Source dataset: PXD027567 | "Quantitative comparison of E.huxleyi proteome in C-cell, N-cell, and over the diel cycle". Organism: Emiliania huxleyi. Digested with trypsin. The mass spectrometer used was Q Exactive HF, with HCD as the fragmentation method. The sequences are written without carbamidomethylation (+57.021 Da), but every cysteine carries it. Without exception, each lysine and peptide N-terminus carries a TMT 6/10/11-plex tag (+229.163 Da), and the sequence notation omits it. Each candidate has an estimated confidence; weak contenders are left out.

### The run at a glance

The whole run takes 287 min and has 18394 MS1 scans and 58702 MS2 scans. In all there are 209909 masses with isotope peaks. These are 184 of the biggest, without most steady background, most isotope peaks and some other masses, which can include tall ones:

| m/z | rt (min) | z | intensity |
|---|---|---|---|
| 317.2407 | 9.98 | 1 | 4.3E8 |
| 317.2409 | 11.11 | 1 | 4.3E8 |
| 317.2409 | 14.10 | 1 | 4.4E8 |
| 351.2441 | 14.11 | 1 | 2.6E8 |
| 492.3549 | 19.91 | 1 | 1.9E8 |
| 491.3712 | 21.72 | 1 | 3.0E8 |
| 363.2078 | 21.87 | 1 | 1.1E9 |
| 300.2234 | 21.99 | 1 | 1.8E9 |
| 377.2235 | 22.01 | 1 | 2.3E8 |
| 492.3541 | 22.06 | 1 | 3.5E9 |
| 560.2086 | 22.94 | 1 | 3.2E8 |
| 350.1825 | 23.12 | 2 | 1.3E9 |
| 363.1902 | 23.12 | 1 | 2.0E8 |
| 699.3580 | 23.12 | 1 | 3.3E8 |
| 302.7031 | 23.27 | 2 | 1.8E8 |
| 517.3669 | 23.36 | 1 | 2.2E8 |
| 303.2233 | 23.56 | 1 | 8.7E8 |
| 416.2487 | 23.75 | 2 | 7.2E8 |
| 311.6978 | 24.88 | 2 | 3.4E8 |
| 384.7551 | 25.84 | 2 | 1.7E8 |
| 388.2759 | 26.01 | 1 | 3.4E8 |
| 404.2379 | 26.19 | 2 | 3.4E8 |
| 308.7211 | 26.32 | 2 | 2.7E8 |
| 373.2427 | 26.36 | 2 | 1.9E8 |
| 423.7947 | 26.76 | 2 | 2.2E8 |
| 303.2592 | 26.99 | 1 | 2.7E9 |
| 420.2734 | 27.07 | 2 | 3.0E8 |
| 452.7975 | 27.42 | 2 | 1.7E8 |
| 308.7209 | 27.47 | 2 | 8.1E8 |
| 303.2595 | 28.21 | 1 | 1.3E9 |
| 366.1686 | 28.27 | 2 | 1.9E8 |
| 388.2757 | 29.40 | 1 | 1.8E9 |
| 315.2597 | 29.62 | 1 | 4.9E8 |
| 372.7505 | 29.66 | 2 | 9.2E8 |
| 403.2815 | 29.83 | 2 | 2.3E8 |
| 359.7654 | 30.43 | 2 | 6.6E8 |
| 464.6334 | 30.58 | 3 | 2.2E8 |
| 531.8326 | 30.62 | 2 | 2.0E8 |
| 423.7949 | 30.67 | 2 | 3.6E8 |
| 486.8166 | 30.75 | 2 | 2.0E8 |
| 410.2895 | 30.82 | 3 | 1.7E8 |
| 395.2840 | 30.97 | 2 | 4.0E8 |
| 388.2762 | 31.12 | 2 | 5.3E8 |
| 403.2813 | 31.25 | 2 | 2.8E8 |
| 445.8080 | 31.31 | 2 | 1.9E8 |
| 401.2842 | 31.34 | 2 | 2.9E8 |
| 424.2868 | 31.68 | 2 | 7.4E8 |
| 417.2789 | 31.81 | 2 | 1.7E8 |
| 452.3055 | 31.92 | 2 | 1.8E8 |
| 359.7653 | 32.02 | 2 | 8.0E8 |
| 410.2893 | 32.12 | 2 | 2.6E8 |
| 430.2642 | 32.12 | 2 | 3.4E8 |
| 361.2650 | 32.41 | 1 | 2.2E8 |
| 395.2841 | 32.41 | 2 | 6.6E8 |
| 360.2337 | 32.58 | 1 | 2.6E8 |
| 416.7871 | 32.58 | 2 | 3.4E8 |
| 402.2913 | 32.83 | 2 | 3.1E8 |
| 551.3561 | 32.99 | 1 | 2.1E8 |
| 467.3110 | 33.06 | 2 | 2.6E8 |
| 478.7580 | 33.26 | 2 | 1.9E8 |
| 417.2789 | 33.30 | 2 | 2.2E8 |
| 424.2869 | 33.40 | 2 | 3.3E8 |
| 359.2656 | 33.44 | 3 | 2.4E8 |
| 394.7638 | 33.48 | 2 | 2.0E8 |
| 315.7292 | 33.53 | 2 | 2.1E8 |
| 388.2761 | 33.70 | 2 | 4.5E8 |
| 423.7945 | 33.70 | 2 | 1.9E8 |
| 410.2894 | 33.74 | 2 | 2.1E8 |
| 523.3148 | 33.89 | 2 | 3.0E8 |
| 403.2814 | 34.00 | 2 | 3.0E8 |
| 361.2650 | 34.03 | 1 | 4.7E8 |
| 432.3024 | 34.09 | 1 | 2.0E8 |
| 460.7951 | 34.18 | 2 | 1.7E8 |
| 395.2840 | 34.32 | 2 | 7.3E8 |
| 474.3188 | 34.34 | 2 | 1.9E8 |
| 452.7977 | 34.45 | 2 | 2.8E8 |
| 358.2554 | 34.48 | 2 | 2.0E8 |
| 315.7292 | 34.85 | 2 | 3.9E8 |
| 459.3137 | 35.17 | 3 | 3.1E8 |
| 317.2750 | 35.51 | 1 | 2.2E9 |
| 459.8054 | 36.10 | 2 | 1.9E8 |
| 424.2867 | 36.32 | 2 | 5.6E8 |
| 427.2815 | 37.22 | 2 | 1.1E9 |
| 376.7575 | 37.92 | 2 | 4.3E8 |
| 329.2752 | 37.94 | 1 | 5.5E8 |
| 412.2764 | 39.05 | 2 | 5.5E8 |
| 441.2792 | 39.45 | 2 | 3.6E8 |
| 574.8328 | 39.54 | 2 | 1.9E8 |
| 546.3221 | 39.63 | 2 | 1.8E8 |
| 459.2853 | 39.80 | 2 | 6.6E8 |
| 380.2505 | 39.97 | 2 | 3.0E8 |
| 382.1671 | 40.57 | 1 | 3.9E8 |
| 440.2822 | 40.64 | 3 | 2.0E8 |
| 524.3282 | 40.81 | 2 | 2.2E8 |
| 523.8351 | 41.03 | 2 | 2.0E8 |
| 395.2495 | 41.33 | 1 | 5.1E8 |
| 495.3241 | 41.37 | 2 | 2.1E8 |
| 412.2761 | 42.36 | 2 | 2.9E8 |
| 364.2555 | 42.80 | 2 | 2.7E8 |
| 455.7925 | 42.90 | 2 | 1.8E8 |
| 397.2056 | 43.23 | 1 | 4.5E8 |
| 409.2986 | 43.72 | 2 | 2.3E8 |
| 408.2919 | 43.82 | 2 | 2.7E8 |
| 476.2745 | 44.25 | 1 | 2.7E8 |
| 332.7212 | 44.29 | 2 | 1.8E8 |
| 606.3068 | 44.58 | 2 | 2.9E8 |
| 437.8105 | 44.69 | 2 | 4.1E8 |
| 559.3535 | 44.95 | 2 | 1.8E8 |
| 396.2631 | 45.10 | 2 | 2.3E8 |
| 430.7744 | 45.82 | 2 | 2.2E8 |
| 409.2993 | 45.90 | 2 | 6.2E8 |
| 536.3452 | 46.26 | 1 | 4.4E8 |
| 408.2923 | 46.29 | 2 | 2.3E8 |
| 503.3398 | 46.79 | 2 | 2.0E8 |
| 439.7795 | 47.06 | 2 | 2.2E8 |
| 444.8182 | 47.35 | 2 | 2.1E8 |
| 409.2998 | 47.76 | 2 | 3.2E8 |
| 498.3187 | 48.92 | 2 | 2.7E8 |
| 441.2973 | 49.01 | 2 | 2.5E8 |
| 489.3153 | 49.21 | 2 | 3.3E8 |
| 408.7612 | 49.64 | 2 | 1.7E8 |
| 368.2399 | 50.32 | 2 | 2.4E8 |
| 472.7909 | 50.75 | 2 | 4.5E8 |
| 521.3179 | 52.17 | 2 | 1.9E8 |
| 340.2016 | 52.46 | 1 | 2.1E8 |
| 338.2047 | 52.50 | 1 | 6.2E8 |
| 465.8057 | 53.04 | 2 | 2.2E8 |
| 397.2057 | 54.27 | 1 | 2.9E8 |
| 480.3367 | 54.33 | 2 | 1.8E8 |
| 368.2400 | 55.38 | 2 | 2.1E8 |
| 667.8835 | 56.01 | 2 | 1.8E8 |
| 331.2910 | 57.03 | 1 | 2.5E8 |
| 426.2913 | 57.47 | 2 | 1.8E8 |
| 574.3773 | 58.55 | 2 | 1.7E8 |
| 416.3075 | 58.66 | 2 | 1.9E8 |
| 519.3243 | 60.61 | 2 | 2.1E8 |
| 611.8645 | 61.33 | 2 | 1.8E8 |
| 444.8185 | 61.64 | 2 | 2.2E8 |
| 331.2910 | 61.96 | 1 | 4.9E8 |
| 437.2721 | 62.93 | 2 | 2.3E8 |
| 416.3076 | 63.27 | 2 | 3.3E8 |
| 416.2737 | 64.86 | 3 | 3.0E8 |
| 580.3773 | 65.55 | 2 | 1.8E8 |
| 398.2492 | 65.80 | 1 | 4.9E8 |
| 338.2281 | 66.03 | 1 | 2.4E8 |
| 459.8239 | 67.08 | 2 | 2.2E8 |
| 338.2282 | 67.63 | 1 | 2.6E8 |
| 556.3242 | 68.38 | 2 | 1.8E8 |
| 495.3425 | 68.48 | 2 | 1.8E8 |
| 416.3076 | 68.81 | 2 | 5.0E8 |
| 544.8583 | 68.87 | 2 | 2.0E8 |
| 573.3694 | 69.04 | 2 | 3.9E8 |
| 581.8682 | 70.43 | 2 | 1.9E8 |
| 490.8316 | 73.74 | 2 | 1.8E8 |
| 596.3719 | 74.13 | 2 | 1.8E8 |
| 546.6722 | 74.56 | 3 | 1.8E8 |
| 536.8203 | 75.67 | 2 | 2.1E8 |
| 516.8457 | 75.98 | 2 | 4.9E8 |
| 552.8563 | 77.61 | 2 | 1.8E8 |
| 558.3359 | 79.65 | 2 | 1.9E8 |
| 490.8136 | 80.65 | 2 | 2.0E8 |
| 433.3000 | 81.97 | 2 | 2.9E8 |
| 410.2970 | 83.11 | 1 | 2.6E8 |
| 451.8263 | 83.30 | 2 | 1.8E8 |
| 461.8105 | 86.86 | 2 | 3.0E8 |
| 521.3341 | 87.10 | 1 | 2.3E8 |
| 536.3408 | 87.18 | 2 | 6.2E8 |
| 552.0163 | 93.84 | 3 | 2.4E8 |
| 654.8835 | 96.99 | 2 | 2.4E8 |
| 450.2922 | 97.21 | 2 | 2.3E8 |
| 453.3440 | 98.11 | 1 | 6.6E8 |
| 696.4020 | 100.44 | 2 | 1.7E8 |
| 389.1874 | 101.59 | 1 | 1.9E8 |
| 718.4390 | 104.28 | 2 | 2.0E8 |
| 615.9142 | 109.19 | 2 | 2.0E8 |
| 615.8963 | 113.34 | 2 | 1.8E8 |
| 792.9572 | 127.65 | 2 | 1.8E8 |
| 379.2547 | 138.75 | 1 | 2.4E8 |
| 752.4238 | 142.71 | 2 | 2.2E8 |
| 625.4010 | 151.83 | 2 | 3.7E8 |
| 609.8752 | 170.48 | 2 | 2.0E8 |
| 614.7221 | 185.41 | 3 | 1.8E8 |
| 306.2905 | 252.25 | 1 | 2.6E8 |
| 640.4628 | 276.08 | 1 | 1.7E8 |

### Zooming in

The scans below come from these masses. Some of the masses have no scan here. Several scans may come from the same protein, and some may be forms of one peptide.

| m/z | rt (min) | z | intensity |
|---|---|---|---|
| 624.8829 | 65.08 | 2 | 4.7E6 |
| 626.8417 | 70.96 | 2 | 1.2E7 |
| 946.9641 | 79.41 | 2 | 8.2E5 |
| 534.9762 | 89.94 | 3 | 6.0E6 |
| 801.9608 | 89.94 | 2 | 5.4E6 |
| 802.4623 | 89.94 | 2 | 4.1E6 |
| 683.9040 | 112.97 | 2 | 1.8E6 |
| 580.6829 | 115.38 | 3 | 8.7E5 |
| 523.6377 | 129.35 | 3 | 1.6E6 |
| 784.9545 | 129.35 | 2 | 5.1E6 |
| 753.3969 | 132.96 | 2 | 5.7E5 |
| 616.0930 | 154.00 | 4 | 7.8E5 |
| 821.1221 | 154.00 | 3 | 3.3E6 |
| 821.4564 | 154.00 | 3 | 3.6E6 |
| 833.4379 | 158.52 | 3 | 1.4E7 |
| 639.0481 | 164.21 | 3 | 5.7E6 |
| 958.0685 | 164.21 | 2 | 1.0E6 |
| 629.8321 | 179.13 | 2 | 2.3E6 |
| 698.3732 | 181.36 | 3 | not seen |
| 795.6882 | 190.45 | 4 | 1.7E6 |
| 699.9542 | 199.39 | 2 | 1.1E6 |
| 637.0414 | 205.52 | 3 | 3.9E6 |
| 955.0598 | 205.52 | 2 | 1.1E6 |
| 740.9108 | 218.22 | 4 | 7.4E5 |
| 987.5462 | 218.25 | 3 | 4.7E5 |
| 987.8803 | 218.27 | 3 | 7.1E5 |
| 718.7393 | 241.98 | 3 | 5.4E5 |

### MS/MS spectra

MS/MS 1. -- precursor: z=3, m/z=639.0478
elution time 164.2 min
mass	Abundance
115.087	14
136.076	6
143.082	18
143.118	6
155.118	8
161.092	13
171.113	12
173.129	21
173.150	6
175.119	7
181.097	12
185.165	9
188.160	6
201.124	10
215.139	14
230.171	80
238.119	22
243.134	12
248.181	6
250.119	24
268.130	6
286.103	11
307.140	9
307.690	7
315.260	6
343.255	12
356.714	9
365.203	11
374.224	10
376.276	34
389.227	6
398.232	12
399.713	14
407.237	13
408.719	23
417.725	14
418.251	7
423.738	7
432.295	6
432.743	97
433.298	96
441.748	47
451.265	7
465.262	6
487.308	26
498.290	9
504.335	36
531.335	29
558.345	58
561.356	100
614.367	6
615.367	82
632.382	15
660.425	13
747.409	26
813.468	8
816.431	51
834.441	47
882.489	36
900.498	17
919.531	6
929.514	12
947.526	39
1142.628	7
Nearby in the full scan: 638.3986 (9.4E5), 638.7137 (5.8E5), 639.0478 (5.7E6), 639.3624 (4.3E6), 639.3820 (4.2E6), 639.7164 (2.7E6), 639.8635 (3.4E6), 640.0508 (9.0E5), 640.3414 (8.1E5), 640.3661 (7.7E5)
Rank 1: GSLAGPTSIELVGAGK
P(correct): 99%
Source protein: Putative Lipoamide dehydrogenase 1 (DLD2, R1E5W6)
Interpreted peaks: y1 = 376.276; y2 = 433.298; y3 = 504.335; y4 = 561.356; y5 = 660.425; b2 = 374.224; b3 = 487.308; b4 = 558.345; b5 = 615.367; b7 = 813.468; b8 = 900.498; b10 = 1142.628; b8-18 = 882.489; cleaved tag = 230.171

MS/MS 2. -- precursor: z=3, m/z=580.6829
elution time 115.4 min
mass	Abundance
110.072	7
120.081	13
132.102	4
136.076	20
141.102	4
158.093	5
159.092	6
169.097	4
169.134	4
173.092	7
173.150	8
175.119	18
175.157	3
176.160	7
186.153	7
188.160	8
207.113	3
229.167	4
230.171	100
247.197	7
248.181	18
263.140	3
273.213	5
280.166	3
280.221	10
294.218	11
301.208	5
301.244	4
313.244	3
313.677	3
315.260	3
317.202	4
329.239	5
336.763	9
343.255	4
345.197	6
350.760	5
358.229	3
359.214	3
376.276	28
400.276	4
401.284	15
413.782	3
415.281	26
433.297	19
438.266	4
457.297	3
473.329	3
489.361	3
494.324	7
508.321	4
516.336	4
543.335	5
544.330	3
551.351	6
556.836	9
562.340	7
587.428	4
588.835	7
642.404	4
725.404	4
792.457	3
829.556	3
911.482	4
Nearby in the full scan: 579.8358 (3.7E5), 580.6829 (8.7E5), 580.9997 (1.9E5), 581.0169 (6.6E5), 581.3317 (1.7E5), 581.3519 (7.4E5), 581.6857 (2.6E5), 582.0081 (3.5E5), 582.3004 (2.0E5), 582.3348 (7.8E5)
Rank 1: KLEWYEGK
P(correct): 99%
Source protein: Thioredoxin domain-containing protein (EMIHUDRAFT_363806, R1DDU2)
Interpreted peaks: y1 = 376.276; y2 = 433.297; y3 = 562.340; y4 = 725.404; y5 = 911.482; b1 = 587.428; b1(2+) = 294.218; b2(2+) = 350.760; b3 = 829.556; b3(2+) = 415.281; b4(2+) = 508.321; y3-18 = 544.330; imm. Y = 136.076; imm. W = 159.092; cleaved tag = 230.171

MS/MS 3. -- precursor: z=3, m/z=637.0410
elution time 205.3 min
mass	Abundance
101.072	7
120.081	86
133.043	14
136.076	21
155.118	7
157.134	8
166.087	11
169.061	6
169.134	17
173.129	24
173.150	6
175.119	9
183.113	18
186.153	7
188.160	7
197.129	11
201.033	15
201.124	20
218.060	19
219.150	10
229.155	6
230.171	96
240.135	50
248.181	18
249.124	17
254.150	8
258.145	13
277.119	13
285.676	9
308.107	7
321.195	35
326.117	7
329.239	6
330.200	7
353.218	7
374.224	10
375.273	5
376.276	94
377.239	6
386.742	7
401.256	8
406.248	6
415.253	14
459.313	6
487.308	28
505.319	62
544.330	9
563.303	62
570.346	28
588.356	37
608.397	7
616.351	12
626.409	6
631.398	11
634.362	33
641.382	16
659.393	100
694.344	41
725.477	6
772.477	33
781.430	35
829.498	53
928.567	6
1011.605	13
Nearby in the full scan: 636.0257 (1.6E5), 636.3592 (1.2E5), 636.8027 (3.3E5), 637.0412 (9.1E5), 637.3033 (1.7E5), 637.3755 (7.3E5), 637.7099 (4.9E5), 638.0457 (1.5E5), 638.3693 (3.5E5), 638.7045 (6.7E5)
Rank 1: GSLTALGVTVFEEK
P(correct): 99%
Source protein: Putative Lipoamide dehydrogenase 1 (DLD2, R1E5W6)
Interpreted peaks: y1 = 376.276; y2 = 505.319; y3 = 634.362; y4 = 781.430; b2 = 374.224; b3 = 487.308; b4 = 588.356; b5 = 659.393; b6 = 772.477; b7 = 829.498; b8 = 928.567; y3-18 = 616.351; b4-18 = 570.346; b5-18 = 641.382; b9-18 = 1011.605; a3 = 459.313; a5 = 631.398; SL-28 internal = 173.129; SL-18 internal = 183.113; SL internal = 201.124; GVT-18 internal = 240.135; FE-28 internal = 249.124; GVT internal = 258.145; FE internal = 277.119; imm. F = 120.081; cleaved tag = 230.171

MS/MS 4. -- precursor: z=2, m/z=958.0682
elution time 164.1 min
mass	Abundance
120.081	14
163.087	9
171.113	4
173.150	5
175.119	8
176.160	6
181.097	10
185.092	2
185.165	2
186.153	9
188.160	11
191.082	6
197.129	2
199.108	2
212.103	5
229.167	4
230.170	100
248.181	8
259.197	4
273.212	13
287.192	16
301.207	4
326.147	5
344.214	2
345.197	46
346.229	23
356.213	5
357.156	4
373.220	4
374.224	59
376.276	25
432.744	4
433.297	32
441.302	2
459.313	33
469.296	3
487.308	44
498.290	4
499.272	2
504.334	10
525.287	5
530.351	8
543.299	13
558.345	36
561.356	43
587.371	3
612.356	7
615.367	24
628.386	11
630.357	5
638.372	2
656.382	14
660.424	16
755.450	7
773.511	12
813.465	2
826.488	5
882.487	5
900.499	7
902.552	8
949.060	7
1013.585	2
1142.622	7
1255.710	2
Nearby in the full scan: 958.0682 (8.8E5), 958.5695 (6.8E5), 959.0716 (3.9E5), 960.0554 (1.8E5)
Same neutral mass as scan 1, in a different charge state and at about the same time. The peaks in common include that scan's b7, b8, b10, y1, y2, y3, y4 and y5.
Rank 1: GSLAGPTSIELVGAGK
P(correct): 99%
Source protein: Putative Lipoamide dehydrogenase 1 (DLD2, R1E5W6)
Interpreted peaks: y1 = 376.276; y2 = 433.297; y3 = 504.334; y4 = 561.356; y5 = 660.424; y6 = 773.511; y7 = 902.552; b1 = 287.192; b2 = 374.224; b3 = 487.308; b4 = 558.345; b5 = 615.367; b7 = 813.465; b8 = 900.499; b9 = 1013.585; b10 = 1142.622; b11 = 1255.710; b2-18 = 356.213; b3-18 = 469.296; b8-18 = 882.487; a1 = 259.197; a2 = 346.229; a3 = 459.313; a4 = 530.351; a5 = 587.371; parent-18(2+) = 949.060; PT-28 internal = 171.113; PT-18 internal = 181.097; PT internal = 199.108; cleaved tag = 230.170

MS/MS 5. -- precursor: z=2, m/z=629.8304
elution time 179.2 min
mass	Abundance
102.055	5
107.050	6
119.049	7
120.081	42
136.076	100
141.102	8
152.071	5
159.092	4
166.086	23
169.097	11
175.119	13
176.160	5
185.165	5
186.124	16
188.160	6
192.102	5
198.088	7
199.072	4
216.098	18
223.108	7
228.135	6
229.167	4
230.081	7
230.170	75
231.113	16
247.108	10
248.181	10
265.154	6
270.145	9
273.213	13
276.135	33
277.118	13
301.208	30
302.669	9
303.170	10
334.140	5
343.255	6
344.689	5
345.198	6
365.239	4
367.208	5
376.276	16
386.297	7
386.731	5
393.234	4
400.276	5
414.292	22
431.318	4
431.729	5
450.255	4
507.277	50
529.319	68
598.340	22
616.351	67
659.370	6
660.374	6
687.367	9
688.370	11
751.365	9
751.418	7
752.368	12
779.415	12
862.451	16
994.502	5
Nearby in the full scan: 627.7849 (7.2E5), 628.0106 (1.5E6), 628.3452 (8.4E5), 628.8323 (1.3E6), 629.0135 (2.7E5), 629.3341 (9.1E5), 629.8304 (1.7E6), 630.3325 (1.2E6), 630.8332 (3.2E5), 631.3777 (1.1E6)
Rank 1: AIDSYTNVF
P(correct): 99%
Source protein: Putative Lipoamide dehydrogenase 1 (DLD2, R1E5W6)
Interpreted peaks: y1 = 166.086; y2 = 265.154; b1 = 301.208; b2 = 414.292; b3 = 529.319; b4 = 616.351; b5 = 779.415; b7 = 994.502; b4-18 = 598.340; b6-18 = 862.451; a1 = 273.213; a2 = 386.297; a5 = 751.418; TN-18 internal = 198.088; TN internal = 216.098; imm. F = 120.081; imm. Y = 136.076; cleaved tag = 230.170

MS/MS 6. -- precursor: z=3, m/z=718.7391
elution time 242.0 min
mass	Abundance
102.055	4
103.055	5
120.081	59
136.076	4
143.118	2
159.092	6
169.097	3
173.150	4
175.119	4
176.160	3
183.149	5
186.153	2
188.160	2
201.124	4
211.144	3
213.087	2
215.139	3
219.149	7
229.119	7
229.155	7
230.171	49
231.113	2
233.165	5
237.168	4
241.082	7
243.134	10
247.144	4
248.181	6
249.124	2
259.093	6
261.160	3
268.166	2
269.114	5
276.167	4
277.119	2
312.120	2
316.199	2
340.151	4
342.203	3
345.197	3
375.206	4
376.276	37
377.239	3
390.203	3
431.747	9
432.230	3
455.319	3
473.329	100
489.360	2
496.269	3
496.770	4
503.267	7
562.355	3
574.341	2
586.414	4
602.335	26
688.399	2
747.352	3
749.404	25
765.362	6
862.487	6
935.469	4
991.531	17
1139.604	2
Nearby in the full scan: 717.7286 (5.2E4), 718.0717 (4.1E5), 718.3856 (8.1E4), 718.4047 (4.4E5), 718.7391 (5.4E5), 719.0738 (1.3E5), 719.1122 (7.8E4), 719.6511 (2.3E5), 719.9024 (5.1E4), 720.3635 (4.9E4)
Rank 1: DSAVFIEFVEEALPK isolated at M+2
P(correct): 99%
Source protein: Thioredoxin domain-containing protein (EMIHUDRAFT_363806, R1DDU2)
Interpreted peaks: y1 = 376.276; y2 = 473.329; y2(2+) = 237.168; y3 = 586.414; b1 = 345.197; b2 = 432.230; b3 = 503.267; b4 = 602.335; b5 = 749.404; b6 = 862.487; b7 = 991.531; y2-18 = 455.319; a4 = 574.341; LP-28 internal = 183.149; VE-28 internal = 201.124; LP internal = 211.144; IE-28 internal = 215.139; VF-28 internal = 219.149; VE internal = 229.119; FI-28 internal = 233.165; EE-18 internal = 241.082; IE internal = 243.134; VF internal = 247.144; EF-28 internal = 249.124; EE internal = 259.093; FI internal = 261.160; EF internal = 277.119; FIE internal = 390.203; imm. E = 102.055; imm. F = 120.081; cleaved tag = 230.171

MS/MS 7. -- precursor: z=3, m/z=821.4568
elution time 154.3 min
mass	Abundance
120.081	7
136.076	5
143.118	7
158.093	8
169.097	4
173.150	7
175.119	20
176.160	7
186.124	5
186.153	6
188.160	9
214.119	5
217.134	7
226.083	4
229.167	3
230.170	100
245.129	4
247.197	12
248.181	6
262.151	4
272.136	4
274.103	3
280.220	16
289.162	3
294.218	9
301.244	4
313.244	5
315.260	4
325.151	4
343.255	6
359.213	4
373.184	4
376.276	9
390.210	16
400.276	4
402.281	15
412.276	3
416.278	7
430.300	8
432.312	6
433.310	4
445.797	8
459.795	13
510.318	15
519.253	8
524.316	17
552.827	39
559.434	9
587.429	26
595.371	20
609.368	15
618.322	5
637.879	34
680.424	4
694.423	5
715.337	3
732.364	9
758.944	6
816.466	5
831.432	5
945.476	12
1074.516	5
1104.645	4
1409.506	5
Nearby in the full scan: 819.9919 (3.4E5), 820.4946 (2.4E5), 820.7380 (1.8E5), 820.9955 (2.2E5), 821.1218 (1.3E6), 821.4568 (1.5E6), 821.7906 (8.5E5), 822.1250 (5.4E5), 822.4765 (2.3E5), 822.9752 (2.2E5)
Rank 1: KPFSEGLGLENVNVETNR isolated at M+1
P(correct): 99%
Source protein: Putative Lipoamide dehydrogenase 1 (DLD2, R1E5W6)
Interpreted peaks: y1 = 175.119; y2 = 289.162; y3 = 390.210; y4 = 519.253; y5 = 618.322; y6 = 732.364; y7 = 831.432; y8 = 945.476; y9 = 1074.516; b1 = 587.429; b1(2+) = 294.218; b3(2+) = 416.278; b4(2+) = 459.795; b5(2+) = 524.316; b6 = 1104.645; b6(2+) = 552.827; b7(2+) = 609.368; b8(2+) = 637.879; b9(2+) = 694.423; b10(2+) = 758.944; y1-17 = 158.093; y2-17 = 272.136; y3-17 = 373.184; y6-17 = 715.337; a1 = 559.434; NV-28 internal = 186.124; NV internal = 214.119; PF-28 internal = 217.134; PF internal = 245.129; SEG internal = 274.103; imm. F = 120.081; cleaved tag = 230.170

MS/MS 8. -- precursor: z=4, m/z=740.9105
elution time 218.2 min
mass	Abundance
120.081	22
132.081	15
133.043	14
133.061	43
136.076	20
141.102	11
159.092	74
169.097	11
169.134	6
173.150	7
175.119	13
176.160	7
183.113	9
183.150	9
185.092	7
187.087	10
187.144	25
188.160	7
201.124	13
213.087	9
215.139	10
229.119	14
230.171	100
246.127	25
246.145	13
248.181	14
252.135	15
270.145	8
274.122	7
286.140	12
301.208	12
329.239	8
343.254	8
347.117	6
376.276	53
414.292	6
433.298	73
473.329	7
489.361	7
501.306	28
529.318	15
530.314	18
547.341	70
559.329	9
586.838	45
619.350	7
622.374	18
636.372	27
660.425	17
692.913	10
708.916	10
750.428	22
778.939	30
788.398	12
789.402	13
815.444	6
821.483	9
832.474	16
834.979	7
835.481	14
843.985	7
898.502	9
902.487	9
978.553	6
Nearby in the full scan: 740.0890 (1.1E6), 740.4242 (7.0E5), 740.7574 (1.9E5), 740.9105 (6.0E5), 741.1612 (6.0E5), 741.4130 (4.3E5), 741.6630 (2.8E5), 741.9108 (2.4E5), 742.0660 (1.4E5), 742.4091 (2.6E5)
Rank 1: ALDKDGNVIDGLWCIGDLNGK
P(correct): 99%
Source protein: Putative Lipoamide dehydrogenase 1 (DLD2, R1E5W6)
Interpreted peaks: y1 = 376.276; y2 = 433.298; y3 = 547.341; y4 = 660.425; y6 = 832.474; b1 = 301.208; b2 = 414.292; b3 = 529.318; b5(2+) = 501.306; b7(2+) = 586.838; b8(2+) = 636.372; b9(2+) = 692.913; b10(2+) = 750.428; b11(2+) = 778.939; b12(2+) = 835.481; y3-17 = 530.314; y6-17 = 815.444; LD-28 internal = 201.124; LD internal = 229.119; CI-28 internal = 246.127; CI internal = 274.122; IDG internal = 286.140; WC internal = 347.117; imm. C(cam) = 133.043; imm. W = 159.092; cleaved tag = 230.171

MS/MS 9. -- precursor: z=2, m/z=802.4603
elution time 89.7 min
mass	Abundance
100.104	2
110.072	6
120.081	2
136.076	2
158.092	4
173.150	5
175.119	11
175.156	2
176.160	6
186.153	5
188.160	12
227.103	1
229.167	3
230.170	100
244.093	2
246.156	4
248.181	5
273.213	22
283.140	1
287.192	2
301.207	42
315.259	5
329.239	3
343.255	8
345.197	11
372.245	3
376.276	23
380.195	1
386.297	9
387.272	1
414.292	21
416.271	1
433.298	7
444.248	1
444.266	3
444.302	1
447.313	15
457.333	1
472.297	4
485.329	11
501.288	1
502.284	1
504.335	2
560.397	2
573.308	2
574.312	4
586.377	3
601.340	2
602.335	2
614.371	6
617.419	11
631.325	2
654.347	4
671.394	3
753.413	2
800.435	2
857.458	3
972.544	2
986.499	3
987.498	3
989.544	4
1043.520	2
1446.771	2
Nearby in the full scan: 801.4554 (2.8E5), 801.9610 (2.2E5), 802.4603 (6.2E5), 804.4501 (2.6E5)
Rank 1: ALAEGEGEGIAK isolated at M+1
P(correct): 99%
Source protein: Putative Lipoamide dehydrogenase 1 (DLD2, R1E5W6)
Interpreted peaks: y1 = 376.276; y2 = 447.313; y3 = 560.397; y4 = 617.419; y8 = 989.544; b1 = 301.207; b2 = 414.292; b3 = 485.329; b4 = 614.371; b5 = 671.394; b6 = 800.435; b7 = 857.458; b8 = 986.499; b9 = 1043.520; a1 = 273.213; a2 = 386.297; a3 = 457.333; a4 = 586.377; GEG internal = 244.093; cleaved tag = 230.170; b8 iso1 = 987.498

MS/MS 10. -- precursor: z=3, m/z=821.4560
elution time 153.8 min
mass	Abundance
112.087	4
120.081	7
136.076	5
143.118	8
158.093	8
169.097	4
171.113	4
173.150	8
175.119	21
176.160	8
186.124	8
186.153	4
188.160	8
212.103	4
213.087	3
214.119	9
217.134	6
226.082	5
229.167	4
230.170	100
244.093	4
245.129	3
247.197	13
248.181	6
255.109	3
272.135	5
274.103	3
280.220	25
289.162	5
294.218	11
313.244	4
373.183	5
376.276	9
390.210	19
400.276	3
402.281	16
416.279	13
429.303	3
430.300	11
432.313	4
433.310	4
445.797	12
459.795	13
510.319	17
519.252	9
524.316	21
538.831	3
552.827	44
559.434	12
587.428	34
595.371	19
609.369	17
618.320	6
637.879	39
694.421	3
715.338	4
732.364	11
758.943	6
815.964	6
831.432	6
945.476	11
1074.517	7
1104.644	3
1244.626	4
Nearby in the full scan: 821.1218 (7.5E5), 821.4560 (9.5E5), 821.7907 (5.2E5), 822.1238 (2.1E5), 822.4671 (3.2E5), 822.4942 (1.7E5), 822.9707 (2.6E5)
Rank 1: KPFSEGLGLENVNVETNR isolated at M+1
P(correct): 99%
Source protein: Putative Lipoamide dehydrogenase 1 (DLD2, R1E5W6)
Interpreted peaks: y1 = 175.119; y2 = 289.162; y3 = 390.210; y4 = 519.252; y5 = 618.320; y6 = 732.364; y7 = 831.432; y8 = 945.476; y9 = 1074.517; y11 = 1244.626; b1 = 587.428; b1(2+) = 294.218; b3(2+) = 416.279; b4(2+) = 459.795; b5(2+) = 524.316; b6 = 1104.644; b6(2+) = 552.827; b7(2+) = 609.369; b8(2+) = 637.879; b9(2+) = 694.421; b10(2+) = 758.943; b11(2+) = 815.964; y1-17 = 158.093; y2-17 = 272.135; y3-17 = 373.183; y6-17 = 715.338; a1 = 559.434; GL-28 internal = 143.118; GL internal = 171.113; NV-28 internal = 186.124; NV internal = 214.119; PF-28 internal = 217.134; EN-18 internal = 226.082; EN internal = 244.093; PF internal = 245.129; SEG internal = 274.103; imm. R-17 = 112.087; imm. F = 120.081; cleaved tag = 230.170

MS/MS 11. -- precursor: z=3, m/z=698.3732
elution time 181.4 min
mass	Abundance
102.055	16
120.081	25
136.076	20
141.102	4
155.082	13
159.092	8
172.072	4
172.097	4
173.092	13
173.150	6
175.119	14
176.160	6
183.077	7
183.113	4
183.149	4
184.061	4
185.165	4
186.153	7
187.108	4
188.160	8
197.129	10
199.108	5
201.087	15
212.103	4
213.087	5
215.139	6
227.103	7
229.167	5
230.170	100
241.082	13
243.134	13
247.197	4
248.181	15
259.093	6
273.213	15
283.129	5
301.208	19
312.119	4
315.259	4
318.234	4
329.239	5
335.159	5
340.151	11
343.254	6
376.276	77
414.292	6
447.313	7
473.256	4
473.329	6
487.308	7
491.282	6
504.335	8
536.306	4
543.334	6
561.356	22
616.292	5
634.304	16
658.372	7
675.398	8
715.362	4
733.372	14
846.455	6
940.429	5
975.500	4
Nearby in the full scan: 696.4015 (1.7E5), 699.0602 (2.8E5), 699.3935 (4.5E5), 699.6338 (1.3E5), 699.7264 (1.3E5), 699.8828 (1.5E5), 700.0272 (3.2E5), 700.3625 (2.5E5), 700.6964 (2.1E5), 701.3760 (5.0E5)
Rank 1: no peptide assigned

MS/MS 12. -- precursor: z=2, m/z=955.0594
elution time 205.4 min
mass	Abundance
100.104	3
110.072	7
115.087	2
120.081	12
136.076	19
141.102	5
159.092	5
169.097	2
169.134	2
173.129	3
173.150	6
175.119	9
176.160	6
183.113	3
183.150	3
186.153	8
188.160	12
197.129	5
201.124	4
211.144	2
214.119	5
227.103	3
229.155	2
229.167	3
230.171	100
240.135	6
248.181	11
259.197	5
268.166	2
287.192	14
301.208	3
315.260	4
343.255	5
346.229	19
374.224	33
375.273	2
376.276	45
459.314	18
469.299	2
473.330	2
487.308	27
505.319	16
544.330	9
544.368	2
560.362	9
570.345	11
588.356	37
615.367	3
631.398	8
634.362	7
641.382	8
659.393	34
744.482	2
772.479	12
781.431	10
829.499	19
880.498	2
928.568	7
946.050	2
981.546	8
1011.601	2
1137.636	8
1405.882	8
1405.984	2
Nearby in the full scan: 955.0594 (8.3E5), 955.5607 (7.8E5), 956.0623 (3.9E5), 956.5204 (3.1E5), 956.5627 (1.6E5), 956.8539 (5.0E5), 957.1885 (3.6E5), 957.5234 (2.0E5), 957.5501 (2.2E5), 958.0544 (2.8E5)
Same neutral mass as scan 3, at another charge and at about the same time. Recurring here: scan 3's b5, b6, b7, b8, y1, y2, y3 and y4.
Rank 1: GSLTALGVTVFEEK
P(correct): 99%
Source protein: Putative Lipoamide dehydrogenase 1 (DLD2, R1E5W6)
Interpreted peaks: y1 = 376.276; y2 = 505.319; y3 = 634.362; y4 = 781.431; y5 = 880.498; y6 = 981.546; y8 = 1137.636; b1 = 287.192; b2 = 374.224; b3 = 487.308; b4 = 588.356; b5 = 659.393; b6 = 772.479; b7 = 829.499; b8 = 928.568; b3-18 = 469.299; b4-18 = 570.345; b5-18 = 641.382; b9-18 = 1011.601; a1 = 259.197; a2 = 346.229; a3 = 459.314; a4 = 560.362; a5 = 631.398; a6 = 744.482; parent-18(2+) = 946.050; SL-28 internal = 173.129; SL-18 internal = 183.113; SL internal = 201.124; imm. F = 120.081; cleaved tag = 230.171

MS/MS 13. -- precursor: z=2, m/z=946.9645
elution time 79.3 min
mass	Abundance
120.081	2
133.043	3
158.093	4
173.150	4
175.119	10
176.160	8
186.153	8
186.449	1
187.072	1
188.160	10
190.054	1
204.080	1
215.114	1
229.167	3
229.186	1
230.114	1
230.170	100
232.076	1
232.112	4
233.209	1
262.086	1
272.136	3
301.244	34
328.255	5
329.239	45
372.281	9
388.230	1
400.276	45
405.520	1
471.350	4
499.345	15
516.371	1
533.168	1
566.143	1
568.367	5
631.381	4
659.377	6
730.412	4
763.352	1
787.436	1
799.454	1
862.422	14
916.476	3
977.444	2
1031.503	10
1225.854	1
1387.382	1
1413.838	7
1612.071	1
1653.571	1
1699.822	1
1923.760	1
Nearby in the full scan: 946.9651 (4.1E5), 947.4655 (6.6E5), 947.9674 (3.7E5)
Rank 1: VAVCAGEDVGGTCVNR
P(correct): 99%
Source protein: Putative Lipoamide dehydrogenase 1 (DLD2, R1E5W6)
Interpreted peaks: y1 = 175.119; y3 = 388.230; y7 = 763.352; y8 = 862.422; y9 = 977.444; b1 = 329.239; b2 = 400.276; b3 = 499.345; b4 = 659.377; b5 = 730.412; b6 = 787.436; b7 = 916.476; b8 = 1031.503; y1-17 = 158.093; y2-17 = 272.136; a1 = 301.244; a2 = 372.281; a3 = 471.350; a4 = 631.381; GE internal = 187.072; CA-28 internal = 204.080; CA internal = 232.076; TC internal = 262.086; imm. C(cam) = 133.043; cleaved tag = 230.170

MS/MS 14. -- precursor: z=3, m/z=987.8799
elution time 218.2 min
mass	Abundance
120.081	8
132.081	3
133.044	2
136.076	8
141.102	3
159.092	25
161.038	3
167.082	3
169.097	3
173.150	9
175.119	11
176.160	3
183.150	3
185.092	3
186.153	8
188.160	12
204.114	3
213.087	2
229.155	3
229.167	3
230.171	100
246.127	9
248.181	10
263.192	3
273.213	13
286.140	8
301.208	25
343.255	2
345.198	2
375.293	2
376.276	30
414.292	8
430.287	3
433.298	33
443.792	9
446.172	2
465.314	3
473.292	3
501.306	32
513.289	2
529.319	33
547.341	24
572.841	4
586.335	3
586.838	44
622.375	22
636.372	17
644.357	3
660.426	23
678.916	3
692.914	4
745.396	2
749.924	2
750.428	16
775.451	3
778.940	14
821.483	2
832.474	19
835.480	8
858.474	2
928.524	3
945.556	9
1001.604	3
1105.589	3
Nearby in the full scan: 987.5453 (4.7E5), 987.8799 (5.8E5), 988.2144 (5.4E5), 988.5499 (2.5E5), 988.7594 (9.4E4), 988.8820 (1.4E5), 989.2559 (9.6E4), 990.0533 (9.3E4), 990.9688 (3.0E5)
Rank 1: ALDKDGNVIDGLWCIGDLNGK isolated at M+1
P(correct): 99%
Source protein: Putative Lipoamide dehydrogenase 1 (DLD2, R1E5W6)
Interpreted peaks: y1 = 376.276; y2 = 433.298; y3 = 547.341; y4 = 660.426; y5 = 775.451; y6 = 832.474; y7 = 945.556; y8 = 1105.589; b1 = 301.208; b2 = 414.292; b3 = 529.319; b4(2+) = 443.792; b5 = 1001.604; b5(2+) = 501.306; b7(2+) = 586.838; b8(2+) = 636.372; b9(2+) = 692.914; b10(2+) = 750.428; b11(2+) = 778.940; b12(2+) = 835.480; b13(2+) = 928.524; a1 = 273.213; IDG internal = 286.140; CIGD internal = 446.172; DK internal = 473.292; KDGN internal = 644.357; imm. C(cam) = 133.044; imm. W = 159.092; cleaved tag = 230.171

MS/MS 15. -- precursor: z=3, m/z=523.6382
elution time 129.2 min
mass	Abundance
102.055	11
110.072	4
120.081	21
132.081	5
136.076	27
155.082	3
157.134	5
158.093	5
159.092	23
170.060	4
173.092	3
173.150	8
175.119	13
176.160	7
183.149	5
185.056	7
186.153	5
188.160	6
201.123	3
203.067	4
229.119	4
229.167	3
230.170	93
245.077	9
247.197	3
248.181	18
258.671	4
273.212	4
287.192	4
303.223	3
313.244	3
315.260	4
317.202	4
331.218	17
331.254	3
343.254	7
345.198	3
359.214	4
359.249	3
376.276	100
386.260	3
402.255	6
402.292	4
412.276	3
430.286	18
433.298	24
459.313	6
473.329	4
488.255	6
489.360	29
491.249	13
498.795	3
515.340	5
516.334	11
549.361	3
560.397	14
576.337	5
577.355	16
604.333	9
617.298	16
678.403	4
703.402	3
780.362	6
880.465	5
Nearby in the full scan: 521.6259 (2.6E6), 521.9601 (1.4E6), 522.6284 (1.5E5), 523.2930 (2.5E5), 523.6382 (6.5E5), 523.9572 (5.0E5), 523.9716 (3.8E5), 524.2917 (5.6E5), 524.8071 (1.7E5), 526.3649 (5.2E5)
Rank 1: TVFTSDEALK
P(correct): 99%
Source protein: Putative Lipoamide dehydrogenase 1 (DLD2, R1E5W6)
Interpreted peaks: y1 = 376.276; y2 = 489.360; y3 = 560.397; b1 = 331.218; b2 = 430.286; b3 = 577.355; b4 = 678.403; b6 = 880.465; y1-17 = 359.249; b2-18 = 412.276; a1 = 303.223; a2 = 402.292; a3 = 549.361; imm. E = 102.055; imm. F = 120.081; cleaved tag = 230.170

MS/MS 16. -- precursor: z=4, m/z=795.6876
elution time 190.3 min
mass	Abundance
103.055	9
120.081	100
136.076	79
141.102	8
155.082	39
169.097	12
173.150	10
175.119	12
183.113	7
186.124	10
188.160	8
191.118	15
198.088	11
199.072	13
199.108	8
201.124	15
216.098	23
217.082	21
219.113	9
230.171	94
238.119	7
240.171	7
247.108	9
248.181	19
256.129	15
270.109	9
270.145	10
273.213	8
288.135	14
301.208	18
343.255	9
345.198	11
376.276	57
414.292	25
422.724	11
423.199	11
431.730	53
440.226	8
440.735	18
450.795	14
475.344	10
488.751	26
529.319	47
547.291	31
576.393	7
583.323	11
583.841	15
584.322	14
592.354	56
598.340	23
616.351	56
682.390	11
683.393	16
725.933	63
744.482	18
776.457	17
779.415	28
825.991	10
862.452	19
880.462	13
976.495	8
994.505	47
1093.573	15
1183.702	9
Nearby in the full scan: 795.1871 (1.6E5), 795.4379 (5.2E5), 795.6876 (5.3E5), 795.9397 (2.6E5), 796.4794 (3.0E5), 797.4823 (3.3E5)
Rank 1: AIDSYTNVFASEVTPGIPGERPATVK isolated at M+2
P(correct): 99%
Source protein: Putative Lipoamide dehydrogenase 1 (DLD2, R1E5W6)
Interpreted peaks: y1 = 376.276; y2 = 475.344; y3 = 576.393; y5 = 744.482; y6(2+) = 450.795; y9 = 1183.702; y9(2+) = 592.354; y12(2+) = 725.933; y13(2+) = 776.457; y14(2+) = 825.991; b1 = 301.208; b2 = 414.292; b3 = 529.319; b4 = 616.351; b5 = 779.415; b6 = 880.462; b7 = 994.505; b8 = 1093.573; y9-17(2+) = 583.841; b4-18 = 598.340; b6-18 = 862.452; b7-18 = 976.495; a1 = 273.213; PA-28 internal = 141.102; PG internal = 155.082; PA internal = 169.097; VT-18 internal = 183.113; FA-28 internal = 191.118; TN-18 internal = 198.088; SE-18 internal = 199.072; TP internal = 199.108; VT internal = 201.124; TN internal = 216.098; SE internal = 217.082; FA internal = 219.113; TPG-18 internal = 238.119; TPG internal = 256.129; PAT internal = 270.145; PGER internal = 440.226; imm. F = 120.081; imm. Y = 136.076; cleaved tag = 230.171

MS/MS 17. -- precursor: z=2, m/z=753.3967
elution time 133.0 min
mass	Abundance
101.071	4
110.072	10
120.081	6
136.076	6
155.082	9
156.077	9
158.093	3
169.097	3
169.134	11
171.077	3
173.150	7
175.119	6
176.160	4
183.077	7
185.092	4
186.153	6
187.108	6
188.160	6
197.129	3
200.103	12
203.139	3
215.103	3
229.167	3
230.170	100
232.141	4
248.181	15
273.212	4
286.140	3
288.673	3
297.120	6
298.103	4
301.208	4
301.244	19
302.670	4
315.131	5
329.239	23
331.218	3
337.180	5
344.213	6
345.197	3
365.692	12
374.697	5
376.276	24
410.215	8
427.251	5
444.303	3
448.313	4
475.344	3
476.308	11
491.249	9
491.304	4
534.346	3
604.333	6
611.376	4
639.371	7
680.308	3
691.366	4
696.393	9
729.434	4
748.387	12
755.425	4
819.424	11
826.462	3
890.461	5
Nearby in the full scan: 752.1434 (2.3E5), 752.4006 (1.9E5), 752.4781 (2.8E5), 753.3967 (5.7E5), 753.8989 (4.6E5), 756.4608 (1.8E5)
Rank 1: unassigned

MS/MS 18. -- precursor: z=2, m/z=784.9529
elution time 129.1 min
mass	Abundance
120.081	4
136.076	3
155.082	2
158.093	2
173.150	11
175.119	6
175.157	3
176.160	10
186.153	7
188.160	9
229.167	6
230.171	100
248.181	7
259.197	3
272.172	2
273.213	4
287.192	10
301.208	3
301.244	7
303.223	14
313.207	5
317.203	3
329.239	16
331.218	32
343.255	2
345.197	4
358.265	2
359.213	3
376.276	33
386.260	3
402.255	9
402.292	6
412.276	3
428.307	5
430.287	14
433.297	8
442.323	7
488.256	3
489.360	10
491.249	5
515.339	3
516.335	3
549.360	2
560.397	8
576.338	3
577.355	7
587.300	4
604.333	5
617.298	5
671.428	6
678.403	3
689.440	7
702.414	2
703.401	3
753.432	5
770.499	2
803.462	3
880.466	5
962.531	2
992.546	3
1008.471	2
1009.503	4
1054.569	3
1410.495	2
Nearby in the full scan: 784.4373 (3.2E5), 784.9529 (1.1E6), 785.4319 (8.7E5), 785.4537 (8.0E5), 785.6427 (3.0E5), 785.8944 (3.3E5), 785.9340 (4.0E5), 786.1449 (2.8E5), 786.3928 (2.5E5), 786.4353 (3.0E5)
The same neutral mass as scan 15, at another charge and at about the same time. Shared peaks include that scan's b1, b2, b3, b4, b6, y1, y2 and y3.
Rank 1: TVFTSDEALK
P(correct): 99%
Source protein: Putative Lipoamide dehydrogenase 1 (DLD2, R1E5W6)
Interpreted peaks: y1 = 376.276; y2 = 489.360; y3 = 560.397; y4 = 689.440; y7 = 992.546; b1 = 331.218; b2 = 430.287; b3 = 577.355; b4 = 678.403; b6 = 880.466; b7 = 1009.503; y1-18 = 358.265; y4-18 = 671.428; b2-18 = 412.276; a1 = 303.223; a2 = 402.292; a3 = 549.360; imm. F = 120.081; cleaved tag = 230.171

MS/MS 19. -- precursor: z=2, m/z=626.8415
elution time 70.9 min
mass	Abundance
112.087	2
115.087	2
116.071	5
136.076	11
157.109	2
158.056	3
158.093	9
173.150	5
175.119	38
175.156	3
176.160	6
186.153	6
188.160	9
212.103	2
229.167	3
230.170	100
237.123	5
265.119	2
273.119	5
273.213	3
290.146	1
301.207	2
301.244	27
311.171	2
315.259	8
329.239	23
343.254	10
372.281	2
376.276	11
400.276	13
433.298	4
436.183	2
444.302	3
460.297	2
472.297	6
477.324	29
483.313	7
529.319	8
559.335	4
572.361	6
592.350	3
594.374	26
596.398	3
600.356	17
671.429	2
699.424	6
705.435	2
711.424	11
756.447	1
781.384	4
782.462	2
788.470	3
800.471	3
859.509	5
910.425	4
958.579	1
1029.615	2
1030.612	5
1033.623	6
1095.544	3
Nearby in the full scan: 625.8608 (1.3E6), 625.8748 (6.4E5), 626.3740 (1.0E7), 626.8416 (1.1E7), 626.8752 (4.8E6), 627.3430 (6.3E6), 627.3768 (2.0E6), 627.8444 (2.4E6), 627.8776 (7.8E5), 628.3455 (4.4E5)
Rank 1: LEGAVTYDR
P(correct): 99%
Source protein: Putative Lipoamide dehydrogenase 1 (DLD2, R1E5W6)
Interpreted peaks: y1 = 175.119; y2 = 290.146; y7 = 781.384; y8 = 910.425; b1 = 343.254; b2 = 472.297; b3 = 529.319; b4 = 600.356; b5 = 699.424; b6 = 800.471; y1-18 = 157.109; y1-17 = 158.093; y2-17 = 273.119; y3-17 = 436.183; b6-18 = 782.462; a1 = 315.259; a2 = 444.302; a4 = 572.361; a5 = 671.429; imm. R-17 = 112.087; imm. Y = 136.076; cleaved tag = 230.170

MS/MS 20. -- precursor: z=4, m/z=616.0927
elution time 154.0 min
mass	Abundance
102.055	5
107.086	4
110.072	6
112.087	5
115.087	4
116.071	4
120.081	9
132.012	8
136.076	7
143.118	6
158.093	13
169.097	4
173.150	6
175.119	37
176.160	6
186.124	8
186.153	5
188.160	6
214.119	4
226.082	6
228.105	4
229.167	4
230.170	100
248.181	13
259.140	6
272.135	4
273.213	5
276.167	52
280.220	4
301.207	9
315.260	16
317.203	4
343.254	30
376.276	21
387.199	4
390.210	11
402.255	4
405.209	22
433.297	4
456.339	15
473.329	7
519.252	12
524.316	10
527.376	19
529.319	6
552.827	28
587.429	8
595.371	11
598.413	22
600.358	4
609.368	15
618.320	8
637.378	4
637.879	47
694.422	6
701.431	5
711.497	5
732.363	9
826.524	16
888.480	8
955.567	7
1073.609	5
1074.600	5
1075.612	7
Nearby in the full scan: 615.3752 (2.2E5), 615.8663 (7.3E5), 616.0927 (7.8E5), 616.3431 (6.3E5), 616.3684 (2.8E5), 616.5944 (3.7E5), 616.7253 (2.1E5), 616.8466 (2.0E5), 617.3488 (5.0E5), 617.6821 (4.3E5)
Rank 1: KPFSEGLGLENVNVETNR
P(correct): 99%
Source protein: Putative Lipoamide dehydrogenase 1 (DLD2, R1E5W6)
Interpreted peaks: y1 = 175.119; y3 = 390.210; y4 = 519.252; y5 = 618.320; y6 = 732.363; b1 = 587.429; b5(2+) = 524.316; b6(2+) = 552.827; b7(2+) = 609.368; b8(2+) = 637.879; b9(2+) = 694.422; y1-17 = 158.093; y2-17 = 272.135; b7-18(2+) = 600.358; imm. E = 102.055; imm. R-17 = 112.087; imm. F = 120.081; cleaved tag = 230.170

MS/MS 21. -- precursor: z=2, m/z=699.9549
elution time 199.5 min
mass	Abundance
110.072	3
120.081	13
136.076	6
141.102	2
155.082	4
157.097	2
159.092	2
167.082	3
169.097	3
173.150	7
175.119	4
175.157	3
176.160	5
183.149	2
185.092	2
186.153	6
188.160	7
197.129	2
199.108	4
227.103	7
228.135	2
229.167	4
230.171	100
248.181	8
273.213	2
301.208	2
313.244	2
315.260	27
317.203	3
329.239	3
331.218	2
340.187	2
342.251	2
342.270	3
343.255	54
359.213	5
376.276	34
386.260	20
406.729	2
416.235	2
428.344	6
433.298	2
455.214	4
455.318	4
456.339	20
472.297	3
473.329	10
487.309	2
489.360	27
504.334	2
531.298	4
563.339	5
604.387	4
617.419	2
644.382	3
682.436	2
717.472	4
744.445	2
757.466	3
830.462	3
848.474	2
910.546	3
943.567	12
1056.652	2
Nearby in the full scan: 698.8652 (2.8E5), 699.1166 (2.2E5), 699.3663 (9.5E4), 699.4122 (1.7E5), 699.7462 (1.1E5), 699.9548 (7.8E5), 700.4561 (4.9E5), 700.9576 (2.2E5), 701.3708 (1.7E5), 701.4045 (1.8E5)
Rank 1: LLPELDLK
P(correct): 99%
Source protein: Serine/threonine-protein phosphatase (EMIHUDRAFT_467966, R1DCK3)
Interpreted peaks: y1 = 376.276; y2 = 489.360; y3 = 604.387; y4 = 717.472; y6 = 943.567; y7 = 1056.652; b1 = 343.255; b2 = 456.339; b4 = 682.436; b6 = 910.546; a1 = 315.260; a2 = 428.344; LPE internal = 340.187; PELD internal = 455.214; cleaved tag = 230.171

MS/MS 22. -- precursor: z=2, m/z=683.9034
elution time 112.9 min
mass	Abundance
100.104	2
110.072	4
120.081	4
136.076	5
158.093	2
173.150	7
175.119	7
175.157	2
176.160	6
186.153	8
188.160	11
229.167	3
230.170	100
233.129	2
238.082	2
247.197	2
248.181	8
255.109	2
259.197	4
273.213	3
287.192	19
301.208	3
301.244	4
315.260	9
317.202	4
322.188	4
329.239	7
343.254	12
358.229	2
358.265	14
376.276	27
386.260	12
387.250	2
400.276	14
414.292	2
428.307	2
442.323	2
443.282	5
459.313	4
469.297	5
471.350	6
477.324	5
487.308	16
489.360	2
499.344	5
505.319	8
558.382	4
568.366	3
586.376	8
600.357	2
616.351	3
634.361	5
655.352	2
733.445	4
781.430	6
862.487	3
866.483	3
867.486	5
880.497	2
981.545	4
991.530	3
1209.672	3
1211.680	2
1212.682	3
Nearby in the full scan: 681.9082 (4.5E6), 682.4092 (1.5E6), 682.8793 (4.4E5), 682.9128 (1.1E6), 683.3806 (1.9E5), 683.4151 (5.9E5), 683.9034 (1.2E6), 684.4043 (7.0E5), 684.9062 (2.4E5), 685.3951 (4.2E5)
Relative to scan 3, the neutral mass is about 542.31 Da lighter. Shared peaks include scan 3's y1, y2, y3 and y4. Moved by the same mass: that scan's b7 to 287.192 (b1 here), b8 to 386.260 (b2 here).
Rank 1: GVTVFEEK
P(correct): 99%
Source protein: Putative Lipoamide dehydrogenase 1 (DLD2, R1E5W6)
Interpreted peaks: y1 = 376.276; y2 = 505.319; y3 = 634.361; y4 = 781.430; y5 = 880.497; y6 = 981.545; b1 = 287.192; b2 = 386.260; b3 = 487.308; b4 = 586.376; b5 = 733.445; b6 = 862.487; b7 = 991.530; y3-18 = 616.351; b3-18 = 469.297; b4-18 = 568.366; a1 = 259.197; a2 = 358.265; a3 = 459.313; a4 = 558.382; imm. F = 120.081; cleaved tag = 230.170

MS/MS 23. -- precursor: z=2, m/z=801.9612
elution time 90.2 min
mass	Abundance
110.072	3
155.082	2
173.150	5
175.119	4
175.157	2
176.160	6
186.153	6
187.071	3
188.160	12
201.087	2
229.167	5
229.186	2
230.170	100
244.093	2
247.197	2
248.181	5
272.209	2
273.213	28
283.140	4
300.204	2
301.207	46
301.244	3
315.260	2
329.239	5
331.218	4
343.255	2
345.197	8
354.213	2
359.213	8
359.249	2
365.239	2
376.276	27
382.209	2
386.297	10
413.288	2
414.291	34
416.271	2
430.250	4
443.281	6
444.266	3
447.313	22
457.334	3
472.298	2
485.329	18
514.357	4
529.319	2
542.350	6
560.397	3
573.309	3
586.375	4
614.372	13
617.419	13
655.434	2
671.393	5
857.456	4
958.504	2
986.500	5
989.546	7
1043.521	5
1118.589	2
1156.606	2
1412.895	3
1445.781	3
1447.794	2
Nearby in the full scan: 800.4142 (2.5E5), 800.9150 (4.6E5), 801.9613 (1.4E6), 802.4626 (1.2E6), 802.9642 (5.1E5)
Rank 1: ALAEGEGEGIAK
P(correct): 99%
Source protein: Putative Lipoamide dehydrogenase 1 (DLD2, R1E5W6)
Interpreted peaks: y1 = 376.276; y2 = 447.313; y3 = 560.397; y4 = 617.419; y8 = 989.546; y9 = 1118.589; b1 = 301.207; b2 = 414.291; b3 = 485.329; b4 = 614.372; b5 = 671.393; b7 = 857.456; b8 = 986.500; b9 = 1043.521; b10 = 1156.606; y1-17 = 359.249; a1 = 273.213; a2 = 386.297; a3 = 457.334; a4 = 586.375; a8 = 958.504; EG internal = 187.071; AE internal = 201.087; GEG internal = 244.093; cleaved tag = 230.170

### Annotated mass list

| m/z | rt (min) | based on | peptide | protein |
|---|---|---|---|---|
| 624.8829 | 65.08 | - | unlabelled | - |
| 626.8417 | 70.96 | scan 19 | LEGAVTYDR | DLD2 |
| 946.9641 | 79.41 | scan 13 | VAVCAGEDVGGTCVNR | DLD2 |
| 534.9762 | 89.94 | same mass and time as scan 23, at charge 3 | ALAEGEGEGIAK | DLD2 |
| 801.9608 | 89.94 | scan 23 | ALAEGEGEGIAK | DLD2 |
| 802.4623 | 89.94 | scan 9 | ALAEGEGEGIAK isolated at M+1 | DLD2 |
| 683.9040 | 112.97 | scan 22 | GVTVFEEK | DLD2 |
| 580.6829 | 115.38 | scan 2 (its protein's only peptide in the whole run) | KLEWYEGK | Thioredoxin domain-containing protein (R1DDU2) (rests on one peptide) |
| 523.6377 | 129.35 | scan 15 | TVFTSDEALK | DLD2 |
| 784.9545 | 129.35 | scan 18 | TVFTSDEALK | DLD2 |
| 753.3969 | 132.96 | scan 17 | unlabelled | - |
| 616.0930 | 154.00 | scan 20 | KPFSEGLGLENVNVETNR | DLD2 |
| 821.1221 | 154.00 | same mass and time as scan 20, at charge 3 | KPFSEGLGLENVNVETNR | DLD2 |
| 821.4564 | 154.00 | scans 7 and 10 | KPFSEGLGLENVNVETNR isolated at M+1 | DLD2 |
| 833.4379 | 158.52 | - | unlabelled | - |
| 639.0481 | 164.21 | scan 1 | GSLAGPTSIELVGAGK | DLD2 |
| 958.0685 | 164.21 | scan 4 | GSLAGPTSIELVGAGK | DLD2 |
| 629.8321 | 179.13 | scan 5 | AIDSYTNVF | DLD2 |
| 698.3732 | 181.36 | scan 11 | unlabelled | - |
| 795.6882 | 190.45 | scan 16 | AIDSYTNVFASEVTPGIPGERPATVK isolated at M+2 | DLD2 |
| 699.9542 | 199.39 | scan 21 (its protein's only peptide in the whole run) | LLPELDLK | Serine/threonine-protein phosphatase (R1DCK3) (rests on one peptide) |
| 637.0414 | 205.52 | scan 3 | GSLTALGVTVFEEK | DLD2 |
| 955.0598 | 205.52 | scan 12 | GSLTALGVTVFEEK | DLD2 |
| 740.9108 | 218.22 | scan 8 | ALDKDGNVIDGLWCIGDLNGK | DLD2 |
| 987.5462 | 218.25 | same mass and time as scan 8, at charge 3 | ALDKDGNVIDGLWCIGDLNGK | DLD2 |
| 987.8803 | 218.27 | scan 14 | ALDKDGNVIDGLWCIGDLNGK isolated at M+1 | DLD2 |
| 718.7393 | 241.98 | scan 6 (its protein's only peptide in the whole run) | DSAVFIEFVEEALPK isolated at M+2 | Thioredoxin domain-containing protein (R1DDU2) (rests on one peptide) |

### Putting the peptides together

- Scans 1, 3, 4, 5, 7, 8, 9, 10, 12, 13, 14, 15, 16, 18, 19, 20, 22 and 23: 11 peptides of Putative Lipoamide dehydrogenase 1 (DLD2, R1E5W6). These scans cover residues 65-80, 111-119, 139-168, 195-204, 265-290, 315-332, 343-363 and 437-448 of its 515 residues.
- Scans 2 and 6: 2 peptides of Thioredoxin domain-containing protein (EMIHUDRAFT_363806, R1DDU2). These scans cover residues 246-260 and 406-413 of its 482 residues.